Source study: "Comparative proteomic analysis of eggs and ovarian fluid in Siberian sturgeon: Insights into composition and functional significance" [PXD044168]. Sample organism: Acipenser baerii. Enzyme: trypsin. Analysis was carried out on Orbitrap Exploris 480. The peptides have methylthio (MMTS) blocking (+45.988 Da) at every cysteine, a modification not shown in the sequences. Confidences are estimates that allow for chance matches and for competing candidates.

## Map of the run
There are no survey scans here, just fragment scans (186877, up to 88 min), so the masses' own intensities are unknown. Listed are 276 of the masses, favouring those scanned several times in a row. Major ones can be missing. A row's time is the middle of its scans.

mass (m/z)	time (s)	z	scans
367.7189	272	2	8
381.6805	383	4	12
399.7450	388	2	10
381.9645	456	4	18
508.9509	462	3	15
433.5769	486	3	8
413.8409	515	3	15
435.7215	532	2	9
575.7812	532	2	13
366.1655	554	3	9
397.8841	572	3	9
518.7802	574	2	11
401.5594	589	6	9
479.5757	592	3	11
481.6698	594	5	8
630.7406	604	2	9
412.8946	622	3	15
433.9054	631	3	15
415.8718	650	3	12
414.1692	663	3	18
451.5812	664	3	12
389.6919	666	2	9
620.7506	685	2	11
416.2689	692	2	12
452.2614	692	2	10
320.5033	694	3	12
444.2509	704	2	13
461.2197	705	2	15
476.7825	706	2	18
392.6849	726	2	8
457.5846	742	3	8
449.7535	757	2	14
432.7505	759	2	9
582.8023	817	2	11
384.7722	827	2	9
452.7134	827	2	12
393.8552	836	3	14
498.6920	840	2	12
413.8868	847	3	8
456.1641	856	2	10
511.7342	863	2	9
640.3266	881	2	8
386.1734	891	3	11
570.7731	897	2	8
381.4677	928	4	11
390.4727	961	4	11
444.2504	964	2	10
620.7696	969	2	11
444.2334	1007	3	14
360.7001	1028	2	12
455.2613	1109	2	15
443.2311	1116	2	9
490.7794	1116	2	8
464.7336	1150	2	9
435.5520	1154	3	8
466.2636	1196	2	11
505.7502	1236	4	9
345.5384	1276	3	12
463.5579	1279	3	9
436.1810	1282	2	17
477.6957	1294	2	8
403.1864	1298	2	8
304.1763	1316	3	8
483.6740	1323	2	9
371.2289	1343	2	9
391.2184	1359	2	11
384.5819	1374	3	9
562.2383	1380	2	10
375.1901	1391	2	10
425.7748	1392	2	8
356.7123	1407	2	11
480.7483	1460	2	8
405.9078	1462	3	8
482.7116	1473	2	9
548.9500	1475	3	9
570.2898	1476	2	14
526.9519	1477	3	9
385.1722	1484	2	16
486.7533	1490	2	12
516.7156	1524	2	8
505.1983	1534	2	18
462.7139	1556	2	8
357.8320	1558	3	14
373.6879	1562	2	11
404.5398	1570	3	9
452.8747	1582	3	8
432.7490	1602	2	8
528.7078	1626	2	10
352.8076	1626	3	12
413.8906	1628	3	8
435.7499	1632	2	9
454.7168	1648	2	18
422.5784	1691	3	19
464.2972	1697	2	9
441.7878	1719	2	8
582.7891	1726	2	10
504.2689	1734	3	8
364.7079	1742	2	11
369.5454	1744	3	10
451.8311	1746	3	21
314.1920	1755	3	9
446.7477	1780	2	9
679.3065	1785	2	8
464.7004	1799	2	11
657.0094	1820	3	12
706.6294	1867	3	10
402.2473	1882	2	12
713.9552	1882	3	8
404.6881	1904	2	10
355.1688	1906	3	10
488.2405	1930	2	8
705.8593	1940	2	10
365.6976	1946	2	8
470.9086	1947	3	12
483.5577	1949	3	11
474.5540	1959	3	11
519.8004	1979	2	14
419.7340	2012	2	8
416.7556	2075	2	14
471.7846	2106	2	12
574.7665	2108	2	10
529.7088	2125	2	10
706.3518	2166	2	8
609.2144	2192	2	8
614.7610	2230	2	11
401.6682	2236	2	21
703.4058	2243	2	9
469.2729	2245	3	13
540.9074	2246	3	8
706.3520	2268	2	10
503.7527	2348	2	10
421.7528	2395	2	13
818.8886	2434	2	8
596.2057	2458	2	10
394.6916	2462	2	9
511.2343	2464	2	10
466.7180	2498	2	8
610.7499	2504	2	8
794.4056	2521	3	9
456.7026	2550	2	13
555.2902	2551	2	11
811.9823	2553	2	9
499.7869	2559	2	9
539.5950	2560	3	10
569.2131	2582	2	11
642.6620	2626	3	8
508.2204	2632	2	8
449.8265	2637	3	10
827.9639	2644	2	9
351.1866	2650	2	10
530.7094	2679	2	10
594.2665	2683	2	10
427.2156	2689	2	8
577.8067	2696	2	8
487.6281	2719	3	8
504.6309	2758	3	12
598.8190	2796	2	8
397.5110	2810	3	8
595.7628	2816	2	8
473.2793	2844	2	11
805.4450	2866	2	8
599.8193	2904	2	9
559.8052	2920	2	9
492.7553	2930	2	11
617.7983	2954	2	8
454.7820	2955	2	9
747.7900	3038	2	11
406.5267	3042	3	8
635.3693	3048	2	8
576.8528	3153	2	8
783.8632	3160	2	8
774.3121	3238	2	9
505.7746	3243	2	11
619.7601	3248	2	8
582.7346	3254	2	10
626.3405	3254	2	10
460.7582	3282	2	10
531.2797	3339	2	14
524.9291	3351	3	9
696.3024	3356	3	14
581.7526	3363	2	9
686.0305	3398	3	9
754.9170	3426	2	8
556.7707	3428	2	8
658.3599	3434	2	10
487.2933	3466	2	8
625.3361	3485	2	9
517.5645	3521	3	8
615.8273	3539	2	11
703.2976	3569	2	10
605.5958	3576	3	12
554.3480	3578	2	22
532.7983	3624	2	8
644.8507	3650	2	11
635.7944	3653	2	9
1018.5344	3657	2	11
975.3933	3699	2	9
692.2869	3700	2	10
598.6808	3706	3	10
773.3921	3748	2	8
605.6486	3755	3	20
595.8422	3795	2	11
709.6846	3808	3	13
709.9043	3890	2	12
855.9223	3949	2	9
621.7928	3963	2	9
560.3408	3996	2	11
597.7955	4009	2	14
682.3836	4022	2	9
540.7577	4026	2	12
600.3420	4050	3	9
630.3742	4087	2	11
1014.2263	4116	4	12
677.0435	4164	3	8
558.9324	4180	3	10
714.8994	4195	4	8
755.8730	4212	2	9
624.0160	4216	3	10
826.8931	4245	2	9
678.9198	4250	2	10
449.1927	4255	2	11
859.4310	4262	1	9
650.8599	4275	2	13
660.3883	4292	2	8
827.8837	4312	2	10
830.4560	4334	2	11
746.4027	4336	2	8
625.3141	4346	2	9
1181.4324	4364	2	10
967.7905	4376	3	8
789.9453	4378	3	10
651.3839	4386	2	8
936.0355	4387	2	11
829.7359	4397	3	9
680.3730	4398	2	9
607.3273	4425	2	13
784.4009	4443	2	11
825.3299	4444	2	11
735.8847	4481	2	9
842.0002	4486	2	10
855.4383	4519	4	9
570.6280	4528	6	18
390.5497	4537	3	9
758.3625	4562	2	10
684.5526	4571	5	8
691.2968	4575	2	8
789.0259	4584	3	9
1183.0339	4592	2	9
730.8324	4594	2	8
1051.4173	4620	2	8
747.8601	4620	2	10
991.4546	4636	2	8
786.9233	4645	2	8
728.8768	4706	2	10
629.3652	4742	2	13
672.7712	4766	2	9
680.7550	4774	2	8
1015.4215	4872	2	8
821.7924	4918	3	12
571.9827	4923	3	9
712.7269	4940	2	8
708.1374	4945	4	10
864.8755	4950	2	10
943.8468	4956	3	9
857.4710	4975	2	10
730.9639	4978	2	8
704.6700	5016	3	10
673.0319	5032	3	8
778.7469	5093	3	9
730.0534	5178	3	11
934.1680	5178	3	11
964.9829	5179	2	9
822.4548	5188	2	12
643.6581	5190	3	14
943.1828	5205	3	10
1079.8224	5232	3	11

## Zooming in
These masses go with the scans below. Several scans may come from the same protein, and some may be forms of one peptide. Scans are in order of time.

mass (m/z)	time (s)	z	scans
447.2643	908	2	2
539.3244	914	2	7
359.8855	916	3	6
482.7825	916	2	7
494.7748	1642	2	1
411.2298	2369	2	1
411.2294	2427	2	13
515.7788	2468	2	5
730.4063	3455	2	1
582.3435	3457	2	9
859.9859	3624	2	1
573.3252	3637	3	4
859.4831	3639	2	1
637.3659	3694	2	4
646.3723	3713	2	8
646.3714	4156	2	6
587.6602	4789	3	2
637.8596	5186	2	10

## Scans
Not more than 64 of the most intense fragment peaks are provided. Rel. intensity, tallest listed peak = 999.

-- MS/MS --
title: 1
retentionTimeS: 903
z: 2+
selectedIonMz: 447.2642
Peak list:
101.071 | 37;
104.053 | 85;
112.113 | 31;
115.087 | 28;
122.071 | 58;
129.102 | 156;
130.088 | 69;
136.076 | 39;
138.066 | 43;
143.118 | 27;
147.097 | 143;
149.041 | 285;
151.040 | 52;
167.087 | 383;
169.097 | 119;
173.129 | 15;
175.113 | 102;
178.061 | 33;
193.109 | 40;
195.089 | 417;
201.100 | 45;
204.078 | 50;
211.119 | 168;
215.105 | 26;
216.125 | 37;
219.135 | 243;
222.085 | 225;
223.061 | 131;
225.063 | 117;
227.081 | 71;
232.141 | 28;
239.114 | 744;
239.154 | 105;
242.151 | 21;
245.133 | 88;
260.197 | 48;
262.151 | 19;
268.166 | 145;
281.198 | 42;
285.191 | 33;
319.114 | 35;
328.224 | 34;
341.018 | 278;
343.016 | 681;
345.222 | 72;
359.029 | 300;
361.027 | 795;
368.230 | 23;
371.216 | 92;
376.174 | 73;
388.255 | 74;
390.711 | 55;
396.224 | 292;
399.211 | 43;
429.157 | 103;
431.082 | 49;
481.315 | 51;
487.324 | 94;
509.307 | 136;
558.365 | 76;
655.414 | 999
Plausible peptides:
1) THPAVQLK 0.99
From: Vitellogenin-like (AOXY_G13922, A0AAD8G1Q3, Acipenser oxyrinchus)
Ions assigned: 101.071 Imm-Q, 129.102 y1-18, 130.088 y1-17, 211.119 a2, 239.114 b2, 260.197 y2, 268.166 internal PAV, 388.255 y3, 396.224 internal PAVQ, 487.324 y4, 509.307 internal PAVQL, 558.365 y5, 655.414 y6

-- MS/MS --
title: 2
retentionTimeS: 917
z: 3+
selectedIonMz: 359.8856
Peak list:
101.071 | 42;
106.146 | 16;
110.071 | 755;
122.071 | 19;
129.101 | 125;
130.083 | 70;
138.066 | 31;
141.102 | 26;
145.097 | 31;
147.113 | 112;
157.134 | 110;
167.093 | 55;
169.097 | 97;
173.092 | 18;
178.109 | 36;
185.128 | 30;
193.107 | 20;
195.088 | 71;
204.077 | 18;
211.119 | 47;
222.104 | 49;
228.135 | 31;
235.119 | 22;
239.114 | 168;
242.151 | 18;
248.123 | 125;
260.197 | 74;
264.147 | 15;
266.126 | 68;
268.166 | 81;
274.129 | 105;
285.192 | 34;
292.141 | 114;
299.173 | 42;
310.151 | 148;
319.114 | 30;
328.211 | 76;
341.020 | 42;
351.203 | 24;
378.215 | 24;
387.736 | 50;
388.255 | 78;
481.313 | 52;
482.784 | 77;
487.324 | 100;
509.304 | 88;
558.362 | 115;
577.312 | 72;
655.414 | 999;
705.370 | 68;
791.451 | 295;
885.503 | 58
Relative to scan 1, this peptide measures about 184.12 Da heavier. Recurring here: that scan's y2, y3, y4, y5 and y6.
Plausible peptides:
1) LATHPAVQLK 0.99
From: Vitellogenin-like (AOXY_G13922, A0AAD8G1Q3, Acipenser oxyrinchus)
Ions assigned: 101.071 Imm-Q, 110.071 Imm-H, 129.101 y1-18, 141.102 internal PA-28, 145.097 internal AT-28, 147.113 y1, 157.134 a2, 169.097 internal PA, 173.092 internal AT, 185.128 b2, 211.119 internal TH-28, 228.135 internal VQ, 235.119 internal HP, 239.114 internal TH, 242.151 internal QL, 260.197 y2, 268.166 b3-18, 292.141 internal ATH-18, 299.173 internal AVQ, 310.151 internal ATH, 328.211 y6(2+), 388.255 y3, 482.784 y9(2+), 487.324 y4, 509.304 internal PAVQL, 558.362 y5, 655.414 y6

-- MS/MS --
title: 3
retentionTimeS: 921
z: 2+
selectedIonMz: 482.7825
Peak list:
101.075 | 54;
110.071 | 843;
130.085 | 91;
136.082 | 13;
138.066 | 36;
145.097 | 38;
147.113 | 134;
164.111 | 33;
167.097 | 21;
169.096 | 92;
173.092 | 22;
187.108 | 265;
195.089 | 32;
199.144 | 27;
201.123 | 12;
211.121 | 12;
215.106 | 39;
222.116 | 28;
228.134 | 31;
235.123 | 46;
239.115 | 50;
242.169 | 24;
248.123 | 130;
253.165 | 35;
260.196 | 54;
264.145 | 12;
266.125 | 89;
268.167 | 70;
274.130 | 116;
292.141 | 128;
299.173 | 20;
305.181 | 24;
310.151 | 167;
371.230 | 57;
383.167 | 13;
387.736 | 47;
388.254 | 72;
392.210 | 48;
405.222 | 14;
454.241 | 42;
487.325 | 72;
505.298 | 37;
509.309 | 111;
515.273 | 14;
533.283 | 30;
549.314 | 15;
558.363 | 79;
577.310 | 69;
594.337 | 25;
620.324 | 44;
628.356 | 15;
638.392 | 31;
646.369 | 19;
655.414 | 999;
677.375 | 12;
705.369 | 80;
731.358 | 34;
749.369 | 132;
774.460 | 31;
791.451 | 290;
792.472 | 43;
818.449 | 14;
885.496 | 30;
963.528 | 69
Compared with scan 1, the neutral mass is about 71.04 Da heavier. Recurring here: scan 1's y2, y3, y4, y5 and y6. Moved by the same mass: scan 1's b2 to 310.151 (b3 here).
Plausible peptides:
1) ATHPAVQLK 0.99
From: Vitellogenin-like (AOXY_G13922, A0AAD8G1Q3, Acipenser oxyrinchus)
Ions assigned: 110.071 Imm-H, 130.085 y1-17, 145.097 a2, 147.113 y1, 169.096 internal PA, 173.092 b2, 211.121 internal TH-28, 228.134 internal VQ, 239.115 internal TH, 260.196 y2, 268.167 internal PAV, 292.141 b3-18, 299.173 internal AVQ, 310.151 b3, 371.230 y3-17, 388.254 y3, 405.222 internal HPAV, 487.325 y4, 509.309 internal PAVQL, 549.314 a6, 558.363 y5, 577.310 b6, 638.392 y6-17, 655.414 y6, 677.375 a7, 705.369 b7, 792.472 y7, 818.449 b8

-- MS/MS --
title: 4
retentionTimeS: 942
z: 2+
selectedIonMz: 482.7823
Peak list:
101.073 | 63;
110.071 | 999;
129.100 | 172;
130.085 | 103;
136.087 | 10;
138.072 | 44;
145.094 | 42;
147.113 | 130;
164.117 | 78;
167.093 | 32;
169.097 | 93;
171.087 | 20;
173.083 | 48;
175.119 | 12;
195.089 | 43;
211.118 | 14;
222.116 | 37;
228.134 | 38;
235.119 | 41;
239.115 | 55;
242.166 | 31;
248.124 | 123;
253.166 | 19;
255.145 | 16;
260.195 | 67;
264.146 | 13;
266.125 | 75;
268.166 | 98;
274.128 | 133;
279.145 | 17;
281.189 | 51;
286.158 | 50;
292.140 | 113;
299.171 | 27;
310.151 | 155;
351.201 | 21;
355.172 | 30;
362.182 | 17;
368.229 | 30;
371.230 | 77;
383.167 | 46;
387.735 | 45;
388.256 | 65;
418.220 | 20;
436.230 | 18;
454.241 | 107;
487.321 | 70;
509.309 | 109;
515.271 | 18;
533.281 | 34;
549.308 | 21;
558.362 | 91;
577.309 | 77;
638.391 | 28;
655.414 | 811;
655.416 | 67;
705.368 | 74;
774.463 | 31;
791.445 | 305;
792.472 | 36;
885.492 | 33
Same precursor as scan 3 and at about the same time. The peaks in common include that scan's b7, y1, y2, y3, y4, y5, y6 and y7.
Plausible peptides:
1) ATHPAVQLK 0.99
From: Vitellogenin-like (AOXY_G13922, A0AAD8G1Q3, Acipenser oxyrinchus)
Ions assigned: 110.071 Imm-H, 130.085 y1-17, 147.113 y1, 169.097 internal PA, 211.118 internal TH-28, 228.134 internal VQ, 235.119 internal HP, 239.115 internal TH, 260.195 y2, 268.166 internal PAV, 292.140 b3-18, 299.171 internal AVQ, 310.151 b3, 371.230 y3-17, 388.256 y3, 487.321 y4, 509.309 internal PAVQL, 558.362 y5, 577.309 b6, 638.391 y6-17, 655.414 y6, 705.368 b7, 792.472 y7

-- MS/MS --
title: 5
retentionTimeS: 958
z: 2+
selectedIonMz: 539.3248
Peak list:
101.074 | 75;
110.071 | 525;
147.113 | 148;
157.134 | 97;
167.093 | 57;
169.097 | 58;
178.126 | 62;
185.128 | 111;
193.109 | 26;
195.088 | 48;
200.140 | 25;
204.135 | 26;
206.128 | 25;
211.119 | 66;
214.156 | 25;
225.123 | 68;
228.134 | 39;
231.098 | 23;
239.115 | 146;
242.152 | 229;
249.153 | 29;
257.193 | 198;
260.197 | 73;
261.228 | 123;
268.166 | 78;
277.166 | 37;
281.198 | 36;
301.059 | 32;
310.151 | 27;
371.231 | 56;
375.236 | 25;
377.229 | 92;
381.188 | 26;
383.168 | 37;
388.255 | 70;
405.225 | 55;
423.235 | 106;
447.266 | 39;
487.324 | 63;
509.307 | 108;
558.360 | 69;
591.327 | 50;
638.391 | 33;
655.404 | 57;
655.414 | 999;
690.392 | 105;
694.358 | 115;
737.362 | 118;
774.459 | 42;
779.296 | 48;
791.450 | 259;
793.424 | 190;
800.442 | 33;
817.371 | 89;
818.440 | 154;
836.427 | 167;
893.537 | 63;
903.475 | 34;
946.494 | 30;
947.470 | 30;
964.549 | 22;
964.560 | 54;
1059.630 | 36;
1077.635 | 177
The same neutral mass as scan 2, in a different charge state. Recurring here: scan 2's b2, y1, y2, y3, y4, y5 and y6.
Plausible peptides:
1) LATHPAVQLK 0.99
From: Vitellogenin-like (AOXY_G13922, A0AAD8G1Q3, Acipenser oxyrinchus)
Ions assigned: 110.071 Imm-H, 147.113 y1, 157.134 a2, 169.097 internal PA, 185.128 b2, 200.140 internal VQ-28, 211.119 internal TH-28, 214.156 internal QL-28, 228.134 internal VQ, 239.115 internal TH, 242.152 internal QL, 260.197 y2, 268.166 b3-18, 310.151 internal ATH, 371.231 y3-17, 388.255 y3, 405.225 b4-18, 423.235 b4, 447.266 y8(2+), 487.324 y4, 509.307 internal PAVQL, 558.360 y5, 591.327 b6, 638.391 y6-17, 655.414 y6, 690.392 b7, 800.442 b8-18, 964.560 y9, 1077.635 precursor

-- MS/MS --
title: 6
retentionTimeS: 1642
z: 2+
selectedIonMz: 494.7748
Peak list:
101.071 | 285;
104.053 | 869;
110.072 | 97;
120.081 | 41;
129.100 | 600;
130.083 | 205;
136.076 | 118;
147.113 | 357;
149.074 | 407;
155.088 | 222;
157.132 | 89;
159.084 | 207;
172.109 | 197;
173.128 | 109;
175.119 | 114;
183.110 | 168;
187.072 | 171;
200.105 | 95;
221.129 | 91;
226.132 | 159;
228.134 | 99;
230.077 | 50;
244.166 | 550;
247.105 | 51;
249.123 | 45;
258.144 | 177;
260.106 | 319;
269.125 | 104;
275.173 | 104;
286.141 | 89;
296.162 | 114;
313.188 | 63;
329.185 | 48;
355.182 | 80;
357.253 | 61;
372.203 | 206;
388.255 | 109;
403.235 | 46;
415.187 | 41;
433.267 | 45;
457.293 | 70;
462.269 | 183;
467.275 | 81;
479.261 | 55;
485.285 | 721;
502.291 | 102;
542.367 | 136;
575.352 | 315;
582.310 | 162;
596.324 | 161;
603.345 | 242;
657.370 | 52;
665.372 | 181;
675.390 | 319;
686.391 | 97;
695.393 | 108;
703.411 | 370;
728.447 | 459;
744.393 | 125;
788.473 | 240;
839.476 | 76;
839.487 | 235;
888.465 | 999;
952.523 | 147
Plausible peptides:
1) MQWGKIPK isolated at M+1 0.99
From: Vitellogenin-like (AOXY_G13922, A0AAD8G1Q3, Acipenser oxyrinchus)
Ions assigned: 101.071 Imm-Q, 104.053 Imm-M, 147.113 y1, 244.166 y2, 260.106 b2, 357.253 y3, 372.203 internal WGK, 485.285 internal WGKI, 542.367 y5, 728.447 y6, 744.393 b6, 839.476 y7-17

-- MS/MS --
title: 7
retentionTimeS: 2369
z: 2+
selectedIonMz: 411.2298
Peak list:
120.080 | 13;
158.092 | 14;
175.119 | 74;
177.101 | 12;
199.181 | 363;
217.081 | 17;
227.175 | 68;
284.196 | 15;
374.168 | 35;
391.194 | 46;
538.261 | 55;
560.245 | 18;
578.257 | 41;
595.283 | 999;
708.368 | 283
Plausible peptides:
1) LLGFSER 0.99
From: Vitellogenin-like (AOXY_G13922, A0AAD8G1Q3, Acipenser oxyrinchus)
Ions assigned: 120.080 Imm-F, 158.092 y1-17, 175.119 y1, 199.181 a2, 217.081 internal SE, 227.175 b2, 284.196 b3, 374.168 y3-17, 391.194 y3, 538.261 y4, 578.257 y5-17, 595.283 y5, 708.368 y6

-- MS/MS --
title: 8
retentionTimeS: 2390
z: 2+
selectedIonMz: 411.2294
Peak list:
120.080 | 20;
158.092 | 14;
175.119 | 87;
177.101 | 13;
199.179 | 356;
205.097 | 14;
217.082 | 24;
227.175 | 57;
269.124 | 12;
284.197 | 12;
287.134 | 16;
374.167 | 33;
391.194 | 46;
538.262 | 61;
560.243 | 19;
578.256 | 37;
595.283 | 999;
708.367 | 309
The same precursor as scan 7 and at about the same time. The peaks in common include that scan's b2, b3, y1, y3, y4, y5 and y6.
Plausible peptides:
1) LLGFSER 0.99
From: Vitellogenin-like (AOXY_G13922, A0AAD8G1Q3, Acipenser oxyrinchus)
Ions assigned: 120.080 Imm-F, 158.092 y1-17, 175.119 y1, 177.101 internal GF-28, 199.179 a2, 205.097 internal GF, 217.082 internal SE, 227.175 b2, 284.197 b3, 287.134 y2-17, 374.167 y3-17, 391.194 y3, 538.262 y4, 578.256 y5-17, 595.283 y5, 708.367 y6

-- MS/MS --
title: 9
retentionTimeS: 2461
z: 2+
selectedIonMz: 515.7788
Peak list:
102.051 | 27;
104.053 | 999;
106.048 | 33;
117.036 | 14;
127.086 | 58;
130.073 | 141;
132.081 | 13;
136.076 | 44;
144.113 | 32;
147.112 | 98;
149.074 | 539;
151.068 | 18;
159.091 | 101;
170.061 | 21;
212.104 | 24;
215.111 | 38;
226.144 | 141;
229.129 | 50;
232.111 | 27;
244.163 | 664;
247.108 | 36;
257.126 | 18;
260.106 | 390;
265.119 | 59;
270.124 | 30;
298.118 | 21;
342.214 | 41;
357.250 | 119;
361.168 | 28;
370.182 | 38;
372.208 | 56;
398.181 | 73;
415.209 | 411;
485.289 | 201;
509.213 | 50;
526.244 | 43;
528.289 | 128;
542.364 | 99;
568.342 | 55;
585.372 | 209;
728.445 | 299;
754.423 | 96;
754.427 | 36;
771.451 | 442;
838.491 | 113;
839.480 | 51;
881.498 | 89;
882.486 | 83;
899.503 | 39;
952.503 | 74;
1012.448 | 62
Plausible peptides:
1) MQWGK(+43.01)IPK 0.90
From: Vitellogenin-like (AOXY_G13922, A0AAD8G1Q3, Acipenser oxyrinchus)
Ions assigned: 104.053 Imm-M, 147.112 y1, 159.091 Imm-W, 229.129 internal GK(+43.01), 232.111 a2, 244.163 y2, 260.106 b2, 342.214 internal GK(+43.01)I, 357.250 y3, 415.209 internal WGK(+43.01), 528.289 internal WGK(+43.01)I, 568.342 y5-17, 585.372 y5, 754.423 y6-17, 771.451 y6, 882.486 y7-17, 899.503 y7

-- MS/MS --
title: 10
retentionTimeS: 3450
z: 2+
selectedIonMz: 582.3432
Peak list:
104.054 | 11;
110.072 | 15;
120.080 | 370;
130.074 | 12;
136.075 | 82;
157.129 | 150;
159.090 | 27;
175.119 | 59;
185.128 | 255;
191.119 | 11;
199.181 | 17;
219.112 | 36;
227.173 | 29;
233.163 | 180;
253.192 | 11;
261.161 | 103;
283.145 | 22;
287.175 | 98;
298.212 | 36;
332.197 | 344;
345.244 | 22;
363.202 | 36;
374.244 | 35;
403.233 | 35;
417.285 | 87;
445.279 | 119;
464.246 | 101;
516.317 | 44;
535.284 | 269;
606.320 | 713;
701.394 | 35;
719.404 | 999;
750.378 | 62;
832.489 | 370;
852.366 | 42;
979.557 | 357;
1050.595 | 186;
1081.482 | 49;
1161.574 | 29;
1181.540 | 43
Plausible peptides:
1) IAFILAATSTR 0.99
From: Vitellogenin-like (AOXY_G13922, A0AAD8G1Q3, Acipenser oxyrinchus)
Ions assigned: 120.080 Imm-F, 175.119 y1, 185.128 b2, 191.119 internal AF-28, 199.181 internal IL-28, 219.112 internal AF, 227.173 internal IL, 233.163 internal FI-28, 261.161 internal FI, 298.212 internal ILA, 332.197 b3, 363.202 y3, 374.244 internal FIL, 417.285 a4, 445.279 b4, 464.246 y4, 535.284 y5, 606.320 y6, 701.394 y7-18, 719.404 y7, 832.489 y8, 979.557 y9, 1050.595 y10

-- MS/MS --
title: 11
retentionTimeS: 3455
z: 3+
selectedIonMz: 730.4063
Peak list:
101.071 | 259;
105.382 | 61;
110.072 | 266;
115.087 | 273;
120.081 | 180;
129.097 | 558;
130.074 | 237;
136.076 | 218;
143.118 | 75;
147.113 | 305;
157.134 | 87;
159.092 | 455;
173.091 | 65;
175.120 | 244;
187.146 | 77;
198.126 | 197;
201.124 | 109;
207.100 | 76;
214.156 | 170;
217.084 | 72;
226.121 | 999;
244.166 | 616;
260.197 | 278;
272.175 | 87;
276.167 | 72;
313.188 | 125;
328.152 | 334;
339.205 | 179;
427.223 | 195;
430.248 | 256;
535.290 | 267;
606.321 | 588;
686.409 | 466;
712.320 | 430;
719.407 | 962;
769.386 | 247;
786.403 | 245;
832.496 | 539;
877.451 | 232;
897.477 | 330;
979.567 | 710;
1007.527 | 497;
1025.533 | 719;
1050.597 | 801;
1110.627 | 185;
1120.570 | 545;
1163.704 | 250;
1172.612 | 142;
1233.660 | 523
Plausible peptides:
1) WQRNPSKQIAFILAATSTR isolated at M+1 0.99
From: Vitellogenin-like (AOXY_G13922, A0AAD8G1Q3, Acipenser oxyrinchus)
Ions assigned: 101.071 Imm-Q, 120.081 Imm-F, 130.074 y2-17(2+), 159.092 Imm-W, 173.091 internal AT, 175.120 y1, 276.167 y2, 313.188 internal PSK, 535.290 y5, 606.321 y6, 719.407 y7, 769.386 b6, 832.496 y8, 897.477 b7, 979.567 y9, 1007.527 b18(2+), 1025.533 b8, 1050.597 y10, 1163.704 y11

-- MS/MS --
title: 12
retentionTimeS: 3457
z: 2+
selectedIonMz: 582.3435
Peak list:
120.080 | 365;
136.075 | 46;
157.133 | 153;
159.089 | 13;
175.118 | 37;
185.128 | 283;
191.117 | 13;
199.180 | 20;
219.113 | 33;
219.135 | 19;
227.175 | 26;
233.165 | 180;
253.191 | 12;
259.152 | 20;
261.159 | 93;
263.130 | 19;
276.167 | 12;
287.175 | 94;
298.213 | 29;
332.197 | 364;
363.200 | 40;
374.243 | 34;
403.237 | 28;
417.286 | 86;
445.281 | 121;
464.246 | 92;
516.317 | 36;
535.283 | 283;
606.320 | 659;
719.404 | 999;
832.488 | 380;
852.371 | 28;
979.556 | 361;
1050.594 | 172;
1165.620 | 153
Same precursor as scan 10 and at about the same time. Recurring here: that scan's y3, y4, y5, y6, y7, y8, y9 and y10.
Plausible peptides:
1) IAFILAATSTR 0.99
From: Vitellogenin-like (AOXY_G13922, A0AAD8G1Q3, Acipenser oxyrinchus)
Ions assigned: 120.080 Imm-F, 157.133 a2, 175.118 y1, 185.128 b2, 191.117 internal AF-28, 199.180 internal IL-28, 219.113 internal AF, 227.175 internal IL, 233.165 internal FI-28, 261.159 internal FI, 276.167 y2, 298.213 internal ILA, 332.197 b3, 363.200 y3, 374.243 internal FIL, 417.286 a4, 445.281 b4, 464.246 y4, 535.283 y5, 606.320 y6, 719.404 y7, 832.488 y8, 979.556 y9, 1050.594 y10

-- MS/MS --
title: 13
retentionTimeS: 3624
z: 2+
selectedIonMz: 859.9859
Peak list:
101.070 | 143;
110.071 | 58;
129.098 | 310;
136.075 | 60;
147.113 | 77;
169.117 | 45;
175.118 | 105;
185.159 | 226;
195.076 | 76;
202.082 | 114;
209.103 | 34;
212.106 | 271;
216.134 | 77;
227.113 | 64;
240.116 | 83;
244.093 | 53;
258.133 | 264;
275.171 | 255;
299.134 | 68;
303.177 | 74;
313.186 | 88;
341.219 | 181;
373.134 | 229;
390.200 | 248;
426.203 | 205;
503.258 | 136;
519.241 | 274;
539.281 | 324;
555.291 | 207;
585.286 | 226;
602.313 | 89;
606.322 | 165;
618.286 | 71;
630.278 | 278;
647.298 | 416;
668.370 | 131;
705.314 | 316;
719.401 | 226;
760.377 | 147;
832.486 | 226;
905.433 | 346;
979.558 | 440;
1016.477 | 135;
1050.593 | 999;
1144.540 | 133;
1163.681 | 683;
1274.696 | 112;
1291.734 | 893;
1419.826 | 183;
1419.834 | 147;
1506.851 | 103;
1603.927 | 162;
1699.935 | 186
Plausible peptides:
1) NPSKQIAFILAATSTR isolated at M+1 0.99
From: Vitellogenin-like (AOXY_G13922, A0AAD8G1Q3, Acipenser oxyrinchus)
Ions assigned: 101.070 Imm-Q, 175.118 y1, 195.076 b2-17, 212.106 b2, 216.134 internal SK, 299.134 b3, 313.186 internal PSK, 555.291 b5, 606.322 y6, 668.370 b6, 719.401 y7, 832.486 y8, 979.558 y9, 1050.593 y10, 1163.681 y11, 1274.696 y12-17, 1291.734 y12, 1419.834 y13, 1506.851 y14, 1603.927 y15

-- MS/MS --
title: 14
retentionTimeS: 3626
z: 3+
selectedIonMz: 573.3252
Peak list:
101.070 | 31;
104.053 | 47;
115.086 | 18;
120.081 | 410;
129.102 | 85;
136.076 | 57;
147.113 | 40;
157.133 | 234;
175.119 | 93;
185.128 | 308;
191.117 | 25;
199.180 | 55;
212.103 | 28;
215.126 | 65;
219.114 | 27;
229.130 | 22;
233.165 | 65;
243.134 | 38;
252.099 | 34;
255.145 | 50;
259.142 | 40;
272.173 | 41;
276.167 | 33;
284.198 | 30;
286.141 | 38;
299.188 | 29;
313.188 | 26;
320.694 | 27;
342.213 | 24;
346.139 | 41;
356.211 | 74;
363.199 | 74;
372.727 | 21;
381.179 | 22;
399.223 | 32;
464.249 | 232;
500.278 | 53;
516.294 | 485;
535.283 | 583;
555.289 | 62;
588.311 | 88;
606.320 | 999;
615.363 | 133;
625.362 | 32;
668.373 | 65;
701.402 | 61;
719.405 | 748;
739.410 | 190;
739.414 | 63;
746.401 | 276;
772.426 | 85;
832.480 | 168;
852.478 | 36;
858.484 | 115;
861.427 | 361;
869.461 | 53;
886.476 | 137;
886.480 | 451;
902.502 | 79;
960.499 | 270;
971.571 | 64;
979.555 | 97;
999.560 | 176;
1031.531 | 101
Compared with scan 12, this peptide measures about 554.28 Da heavier. Recurring here: scan 12's y1, y2, y3, y4, y5, y6, y7 and y9. Moved by the same mass: scan 12's b2 to 739.410 (b7 here), b3 to 886.476 (b8 here), b4 to 999.560 (b9 here).
Plausible peptides:
1) NPSKQIAFILAATSTR 0.99
From: Vitellogenin-like (AOXY_G13922, A0AAD8G1Q3, Acipenser oxyrinchus)
Ions assigned: 101.070 Imm-Q, 120.081 Imm-F, 157.133 internal IA-28, 175.119 y1, 185.128 internal IA, 191.117 internal AF-28, 212.103 b2, 219.114 internal AF, 259.142 y2-17, 276.167 y2, 313.188 internal PSK, 363.199 y3, 464.249 y4, 535.283 y5, 555.289 b5, 588.311 y6-18, 606.320 y6, 625.362 internal PSKQIA, 668.373 b6, 719.405 y7, 739.410 b7, 772.426 b15(2+), 858.484 a8, 886.476 b8, 971.571 a9, 979.555 y9, 999.560 b9

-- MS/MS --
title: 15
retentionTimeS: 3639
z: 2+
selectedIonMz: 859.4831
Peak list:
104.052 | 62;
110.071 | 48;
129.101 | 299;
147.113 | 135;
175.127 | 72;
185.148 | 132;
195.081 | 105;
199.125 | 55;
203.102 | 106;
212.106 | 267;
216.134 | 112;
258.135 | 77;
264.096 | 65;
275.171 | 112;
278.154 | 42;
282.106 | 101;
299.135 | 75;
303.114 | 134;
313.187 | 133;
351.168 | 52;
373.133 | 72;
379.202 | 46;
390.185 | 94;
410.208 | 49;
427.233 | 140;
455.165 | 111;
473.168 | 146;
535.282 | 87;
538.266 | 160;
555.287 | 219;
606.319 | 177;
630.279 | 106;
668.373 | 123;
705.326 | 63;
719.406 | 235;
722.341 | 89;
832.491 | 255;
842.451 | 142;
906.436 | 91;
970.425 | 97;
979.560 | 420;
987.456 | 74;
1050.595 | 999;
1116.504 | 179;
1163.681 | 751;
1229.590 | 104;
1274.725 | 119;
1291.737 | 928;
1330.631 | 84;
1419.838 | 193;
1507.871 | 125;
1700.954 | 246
The same neutral mass as scan 14, at another charge and at about the same time. Shared peaks include scan 14's b2, b5, b6, y5, y6, y7 and y9.
Plausible peptides:
1) NPSKQIAFILAATSTR 0.99
From: Vitellogenin-like (AOXY_G13922, A0AAD8G1Q3, Acipenser oxyrinchus)
Ions assigned: 212.106 b2, 216.134 internal SK, 282.106 b3-17, 299.135 b3, 313.187 internal PSK, 410.208 b4-17, 427.233 b4, 535.282 y5, 538.266 b5-17, 555.287 b5, 606.319 y6, 668.373 b6, 719.406 y7, 832.491 y8, 979.560 y9, 1050.595 y10, 1163.681 y11, 1291.737 y12, 1419.838 y13

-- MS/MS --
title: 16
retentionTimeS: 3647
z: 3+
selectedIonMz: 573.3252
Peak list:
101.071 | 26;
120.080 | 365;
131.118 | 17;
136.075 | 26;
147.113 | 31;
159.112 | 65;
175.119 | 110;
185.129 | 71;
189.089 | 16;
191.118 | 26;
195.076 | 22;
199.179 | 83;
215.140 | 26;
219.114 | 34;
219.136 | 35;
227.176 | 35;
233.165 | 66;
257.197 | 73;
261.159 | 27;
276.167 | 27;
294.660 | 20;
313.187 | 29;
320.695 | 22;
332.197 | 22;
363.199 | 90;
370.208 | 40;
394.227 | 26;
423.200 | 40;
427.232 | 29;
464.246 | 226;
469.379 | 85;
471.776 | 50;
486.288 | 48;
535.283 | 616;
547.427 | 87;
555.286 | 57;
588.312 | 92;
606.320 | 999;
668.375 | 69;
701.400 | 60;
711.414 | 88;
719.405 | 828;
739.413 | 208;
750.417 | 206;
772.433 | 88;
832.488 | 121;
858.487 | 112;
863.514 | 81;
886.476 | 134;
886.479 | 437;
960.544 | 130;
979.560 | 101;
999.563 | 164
The same precursor as scan 14 and at about the same time. Shared peaks include scan 14's y1, y2, y3, y4, y5, y6, y7 and y9.
Plausible peptides:
1) NPSKQIAFILAATSTR 0.99
From: Vitellogenin-like (AOXY_G13922, A0AAD8G1Q3, Acipenser oxyrinchus)
Ions assigned: 101.071 Imm-Q, 120.080 Imm-F, 175.119 y1, 185.129 internal IA, 189.089 internal TS, 191.118 internal AF-28, 195.076 b2-17, 199.179 internal IL-28, 219.114 internal AF, 227.176 internal IL, 233.165 internal FI-28, 261.159 internal FI, 276.167 y2, 294.660 y6-18(2+), 313.187 internal PSK, 332.197 internal IAF, 363.199 y3, 370.208 b7(2+), 427.232 b4, 464.246 y4, 535.283 y5, 555.286 b5, 588.312 y6-18, 606.320 y6, 668.375 b6, 701.400 y7-18, 711.414 a7, 719.405 y7, 739.413 b7, 772.433 b15(2+), 832.488 y8, 858.487 a8, 886.479 b8, 979.560 y9, 999.563 b9

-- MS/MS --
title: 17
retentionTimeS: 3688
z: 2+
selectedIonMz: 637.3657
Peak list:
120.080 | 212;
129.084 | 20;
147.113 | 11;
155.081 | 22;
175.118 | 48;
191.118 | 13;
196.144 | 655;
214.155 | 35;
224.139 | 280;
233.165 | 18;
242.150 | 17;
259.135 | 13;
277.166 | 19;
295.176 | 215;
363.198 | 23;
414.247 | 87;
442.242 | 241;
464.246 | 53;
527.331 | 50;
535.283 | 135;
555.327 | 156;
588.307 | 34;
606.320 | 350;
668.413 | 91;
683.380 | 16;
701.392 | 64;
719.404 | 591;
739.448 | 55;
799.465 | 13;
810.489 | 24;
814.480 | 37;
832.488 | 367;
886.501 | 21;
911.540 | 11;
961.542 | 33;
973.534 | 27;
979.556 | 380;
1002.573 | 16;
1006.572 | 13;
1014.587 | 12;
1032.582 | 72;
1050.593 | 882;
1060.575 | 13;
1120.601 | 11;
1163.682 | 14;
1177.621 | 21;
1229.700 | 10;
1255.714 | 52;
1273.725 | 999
Plausible peptides: none found

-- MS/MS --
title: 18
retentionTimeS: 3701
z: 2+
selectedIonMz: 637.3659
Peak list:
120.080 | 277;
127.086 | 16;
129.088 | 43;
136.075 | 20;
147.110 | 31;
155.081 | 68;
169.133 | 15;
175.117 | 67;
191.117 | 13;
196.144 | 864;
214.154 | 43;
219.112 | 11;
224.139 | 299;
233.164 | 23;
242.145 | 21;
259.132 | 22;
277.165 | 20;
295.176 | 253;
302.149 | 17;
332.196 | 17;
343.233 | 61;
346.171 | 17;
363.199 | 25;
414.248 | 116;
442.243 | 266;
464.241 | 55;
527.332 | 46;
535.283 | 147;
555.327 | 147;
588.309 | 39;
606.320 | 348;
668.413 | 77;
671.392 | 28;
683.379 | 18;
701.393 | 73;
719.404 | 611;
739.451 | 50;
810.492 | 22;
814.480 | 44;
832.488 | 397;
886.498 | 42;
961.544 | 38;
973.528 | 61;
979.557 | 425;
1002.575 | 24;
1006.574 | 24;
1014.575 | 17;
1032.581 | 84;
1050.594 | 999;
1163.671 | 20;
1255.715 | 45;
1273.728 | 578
Plausible peptides: unassigned

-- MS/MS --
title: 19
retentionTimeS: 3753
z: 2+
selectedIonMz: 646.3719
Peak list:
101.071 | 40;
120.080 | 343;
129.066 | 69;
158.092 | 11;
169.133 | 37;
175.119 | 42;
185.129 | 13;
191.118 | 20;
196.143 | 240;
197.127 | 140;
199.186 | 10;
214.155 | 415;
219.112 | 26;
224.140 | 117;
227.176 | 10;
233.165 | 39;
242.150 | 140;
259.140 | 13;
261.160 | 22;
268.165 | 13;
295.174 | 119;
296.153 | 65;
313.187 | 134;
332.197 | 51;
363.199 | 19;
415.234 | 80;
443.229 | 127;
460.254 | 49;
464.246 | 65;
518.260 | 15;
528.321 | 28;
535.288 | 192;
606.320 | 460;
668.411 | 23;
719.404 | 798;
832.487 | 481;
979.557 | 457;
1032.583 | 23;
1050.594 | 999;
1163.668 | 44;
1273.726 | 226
Against scan 12, this peptide measures about 128.06 Da heavier. The peaks in common include scan 12's y3, y4, y5, y6, y7, y8, y9 and y10. Moved by the same mass: that scan's b2 to 313.187 (b3 here), b3 to 460.254 (b4 here).
Plausible peptides:
1) QIAFILAATSTR 0.99
From: Vitellogenin-like (AOXY_G13922, A0AAD8G1Q3, Acipenser oxyrinchus)
Ions assigned: 101.071 a1, 120.080 Imm-F, 158.092 y1-17, 175.119 y1, 185.129 internal IA, 191.118 internal AF-28, 214.155 a2, 219.112 internal AF, 224.140 b2-18, 227.176 internal IL, 233.165 internal FI-28, 242.150 b2, 259.140 y2-17, 261.160 internal FI, 295.174 b3-18, 313.187 b3, 332.197 internal IAF, 363.199 y3, 443.229 b4-17, 460.254 b4, 464.246 y4, 518.260 y5-17, 535.288 y5, 606.320 y6, 668.411 b6-18, 719.404 y7, 832.487 y8, 979.557 y9, 1032.583 y10-18, 1050.594 y10, 1163.668 y11

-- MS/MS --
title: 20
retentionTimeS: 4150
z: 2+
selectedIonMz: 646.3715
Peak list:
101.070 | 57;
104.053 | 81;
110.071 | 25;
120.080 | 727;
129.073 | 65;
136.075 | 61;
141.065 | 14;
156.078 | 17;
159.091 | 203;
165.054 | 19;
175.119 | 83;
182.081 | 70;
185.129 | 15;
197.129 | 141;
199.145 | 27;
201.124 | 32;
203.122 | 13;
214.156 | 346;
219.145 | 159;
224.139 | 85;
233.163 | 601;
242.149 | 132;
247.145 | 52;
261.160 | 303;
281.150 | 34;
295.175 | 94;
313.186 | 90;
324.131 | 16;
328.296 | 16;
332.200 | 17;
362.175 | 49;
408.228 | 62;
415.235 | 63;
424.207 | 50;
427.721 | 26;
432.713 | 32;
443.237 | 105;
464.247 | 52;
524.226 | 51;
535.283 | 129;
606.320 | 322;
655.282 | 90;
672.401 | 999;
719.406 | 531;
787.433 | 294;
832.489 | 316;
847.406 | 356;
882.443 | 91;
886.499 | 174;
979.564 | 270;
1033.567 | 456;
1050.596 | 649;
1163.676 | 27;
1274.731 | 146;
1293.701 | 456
Same precursor as scan 19, but 7 min later. The peaks in common include that scan's y4, y5, y6, y7, y8, y9, y10 and y11.
Plausible peptides:
1) QIAFILAATSTR 0.99
From: Vitellogenin-like (AOXY_G13922, A0AAD8G1Q3, Acipenser oxyrinchus)
Ions assigned: 101.070 a1, 120.080 Imm-F, 175.119 y1, 185.129 internal IA, 214.156 a2, 224.139 b2-18, 242.149 b2, 295.175 b3-18, 313.186 b3, 464.247 y4, 535.283 y5, 606.320 y6, 719.406 y7, 832.489 y8, 979.564 y9, 1033.567 y10-17, 1050.596 y10, 1163.676 y11
Probably mixed in: FIFVDPSLTVR/2 at m/z 647.36, with 261.160 b2, 408.228 b3, 672.401 y6, 787.433 y7, 886.499 y8

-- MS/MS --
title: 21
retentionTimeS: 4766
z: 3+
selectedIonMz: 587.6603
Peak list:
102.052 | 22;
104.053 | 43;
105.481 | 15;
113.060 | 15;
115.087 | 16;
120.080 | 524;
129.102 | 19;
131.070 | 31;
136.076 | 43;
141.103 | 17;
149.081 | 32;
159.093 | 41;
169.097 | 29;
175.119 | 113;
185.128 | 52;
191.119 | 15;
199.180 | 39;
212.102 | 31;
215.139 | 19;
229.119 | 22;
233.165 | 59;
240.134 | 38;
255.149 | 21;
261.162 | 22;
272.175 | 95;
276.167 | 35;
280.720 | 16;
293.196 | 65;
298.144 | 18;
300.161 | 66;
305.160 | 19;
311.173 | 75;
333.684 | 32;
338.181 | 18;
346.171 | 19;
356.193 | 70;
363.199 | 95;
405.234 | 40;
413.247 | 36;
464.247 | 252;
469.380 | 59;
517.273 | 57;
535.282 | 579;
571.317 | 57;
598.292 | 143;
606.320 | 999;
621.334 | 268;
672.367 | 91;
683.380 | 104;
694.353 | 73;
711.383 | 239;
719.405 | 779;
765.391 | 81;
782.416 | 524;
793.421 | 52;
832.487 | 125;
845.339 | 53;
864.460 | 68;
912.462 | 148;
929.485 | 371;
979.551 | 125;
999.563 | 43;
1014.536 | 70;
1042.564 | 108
Plausible peptides:
1) NPSK(+43.01)QIAFILAATSTR 0.35
2) anything else 0.65
From: Vitellogenin-like (AOXY_G13922, A0AAD8G1Q3, Acipenser oxyrinchus), if the peptide is right
Ions assigned: 120.080 Imm-F, 175.119 y1, 185.128 internal IA, 212.102 b2, 233.165 internal FI-28, 261.162 internal FI, 276.167 y2, 346.171 y3-17, 356.193 b6(2+), 363.199 y3, 413.247 internal K(+43.01)QI, 464.247 y4, 517.273 y5-18, 535.282 y5, 598.292 b5, 606.320 y6, 683.380 a6, 694.353 b6-17, 711.383 b6, 719.405 y7, 765.391 b7-17, 782.416 b7, 832.487 y8, 912.462 b8-17, 929.485 b8, 979.551 y9, 1042.564 b9

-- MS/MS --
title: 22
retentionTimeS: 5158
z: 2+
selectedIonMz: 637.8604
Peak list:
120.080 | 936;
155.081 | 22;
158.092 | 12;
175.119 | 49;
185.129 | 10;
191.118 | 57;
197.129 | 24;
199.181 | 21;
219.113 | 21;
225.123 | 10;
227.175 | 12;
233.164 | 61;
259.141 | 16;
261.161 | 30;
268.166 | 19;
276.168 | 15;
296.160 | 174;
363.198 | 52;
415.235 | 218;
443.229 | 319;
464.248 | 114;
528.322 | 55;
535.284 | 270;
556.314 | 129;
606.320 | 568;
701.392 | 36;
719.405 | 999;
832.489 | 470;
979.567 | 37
Relative to scan 20, this peptide measures about 17.02 Da lighter. Recurring here: scan 20's y1, y4, y5, y6, y7 and y8. Shifted by that mass: scan 20's b2 to 225.123, b3 to 296.160.
Plausible peptides:
1) (-17.03)-QIAFILAATSTR 0.99
From: Vitellogenin-like (AOXY_G13922, A0AAD8G1Q3, Acipenser oxyrinchus)
Ions assigned: 120.080 Imm-F, 158.092 y1-17, 175.119 y1, 185.129 internal IA, 191.118 internal AF-28, 197.129 a2, 199.181 internal IL-28, 219.113 internal AF, 225.123 b2, 227.175 internal IL, 233.164 internal FI-28, 259.141 y2-17, 261.161 internal FI, 268.166 a3, 276.168 y2, 296.160 b3, 363.198 y3, 415.235 a4, 443.229 b4, 464.248 y4, 528.322 a5, 535.284 y5, 556.314 b5, 606.320 y6, 701.392 y7-18, 719.405 y7, 832.489 y8

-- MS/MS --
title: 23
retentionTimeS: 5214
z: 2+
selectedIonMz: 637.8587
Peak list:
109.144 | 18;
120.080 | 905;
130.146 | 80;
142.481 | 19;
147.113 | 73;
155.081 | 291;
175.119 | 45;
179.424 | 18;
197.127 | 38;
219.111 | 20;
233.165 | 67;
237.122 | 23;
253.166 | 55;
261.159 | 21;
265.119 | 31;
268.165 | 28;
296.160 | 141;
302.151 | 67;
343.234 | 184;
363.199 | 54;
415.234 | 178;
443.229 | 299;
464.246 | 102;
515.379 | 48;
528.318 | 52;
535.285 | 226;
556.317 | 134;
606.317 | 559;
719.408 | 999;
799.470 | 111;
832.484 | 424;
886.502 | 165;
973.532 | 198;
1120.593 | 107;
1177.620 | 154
The same precursor as scan 22. Shared peaks include scan 22's b5, y1, y3, y4, y5, y6, y7 and y8.
Plausible peptides:
1) (-17.03)-QIAFILAATSTR 0.99
From: Vitellogenin-like (AOXY_G13922, A0AAD8G1Q3, Acipenser oxyrinchus)
Ions assigned: 120.080 Imm-F, 175.119 y1, 197.127 a2, 219.111 internal AF, 233.165 internal FI-28, 261.159 internal FI, 268.165 a3, 296.160 b3, 363.199 y3, 415.234 a4, 443.229 b4, 464.246 y4, 528.318 a5, 535.285 y5, 556.317 b5, 606.317 y6, 719.408 y7, 832.484 y8

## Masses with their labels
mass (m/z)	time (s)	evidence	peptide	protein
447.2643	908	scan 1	THPAVQLK	Vitellogenin-like (A0AAD8G1Q3)
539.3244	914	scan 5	LATHPAVQLK	Vitellogenin-like (A0AAD8G1Q3)
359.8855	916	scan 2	LATHPAVQLK	Vitellogenin-like (A0AAD8G1Q3)
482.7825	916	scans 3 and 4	ATHPAVQLK	Vitellogenin-like (A0AAD8G1Q3)
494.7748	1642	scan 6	MQWGKIPK isolated at M+1	Vitellogenin-like (A0AAD8G1Q3)
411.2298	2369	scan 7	LLGFSER	Vitellogenin-like (A0AAD8G1Q3)
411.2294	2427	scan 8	LLGFSER	Vitellogenin-like (A0AAD8G1Q3)
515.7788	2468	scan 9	MQWGK(+43.01)IPK	Vitellogenin-like (A0AAD8G1Q3)
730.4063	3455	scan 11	WQRNPSKQIAFILAATSTR isolated at M+1	Vitellogenin-like (A0AAD8G1Q3)
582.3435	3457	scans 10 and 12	IAFILAATSTR	Vitellogenin-like (A0AAD8G1Q3)
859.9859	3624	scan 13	NPSKQIAFILAATSTR isolated at M+1	Vitellogenin-like (A0AAD8G1Q3)
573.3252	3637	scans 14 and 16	NPSKQIAFILAATSTR	Vitellogenin-like (A0AAD8G1Q3)
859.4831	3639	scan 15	NPSKQIAFILAATSTR	Vitellogenin-like (A0AAD8G1Q3)
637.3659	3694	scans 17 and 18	unassigned	-
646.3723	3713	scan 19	QIAFILAATSTR	Vitellogenin-like (A0AAD8G1Q3)
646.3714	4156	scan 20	QIAFILAATSTR	Vitellogenin-like (A0AAD8G1Q3)
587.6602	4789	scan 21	NPSK(+43.01)QIAFILAATSTR (only a guess)	Vitellogenin-like (A0AAD8G1Q3), if the peptide is right
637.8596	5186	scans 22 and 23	(-17.03)-QIAFILAATSTR	Vitellogenin-like (A0AAD8G1Q3)

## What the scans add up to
- Scans 1, 2, 3, 4, 5, 6, 7, 8, 9, 10, 11, 12, 13, 14, 15, 16, 19, 20, 22 and 23: 9 peptides of Vitellogenin-like (AOXY_G13922, A0AAD8G1Q3, Acipenser oxyrinchus). These scans cover residues 1372-1389 and 1408-1433 of its 1749 residues. Scan 21 may belong here too.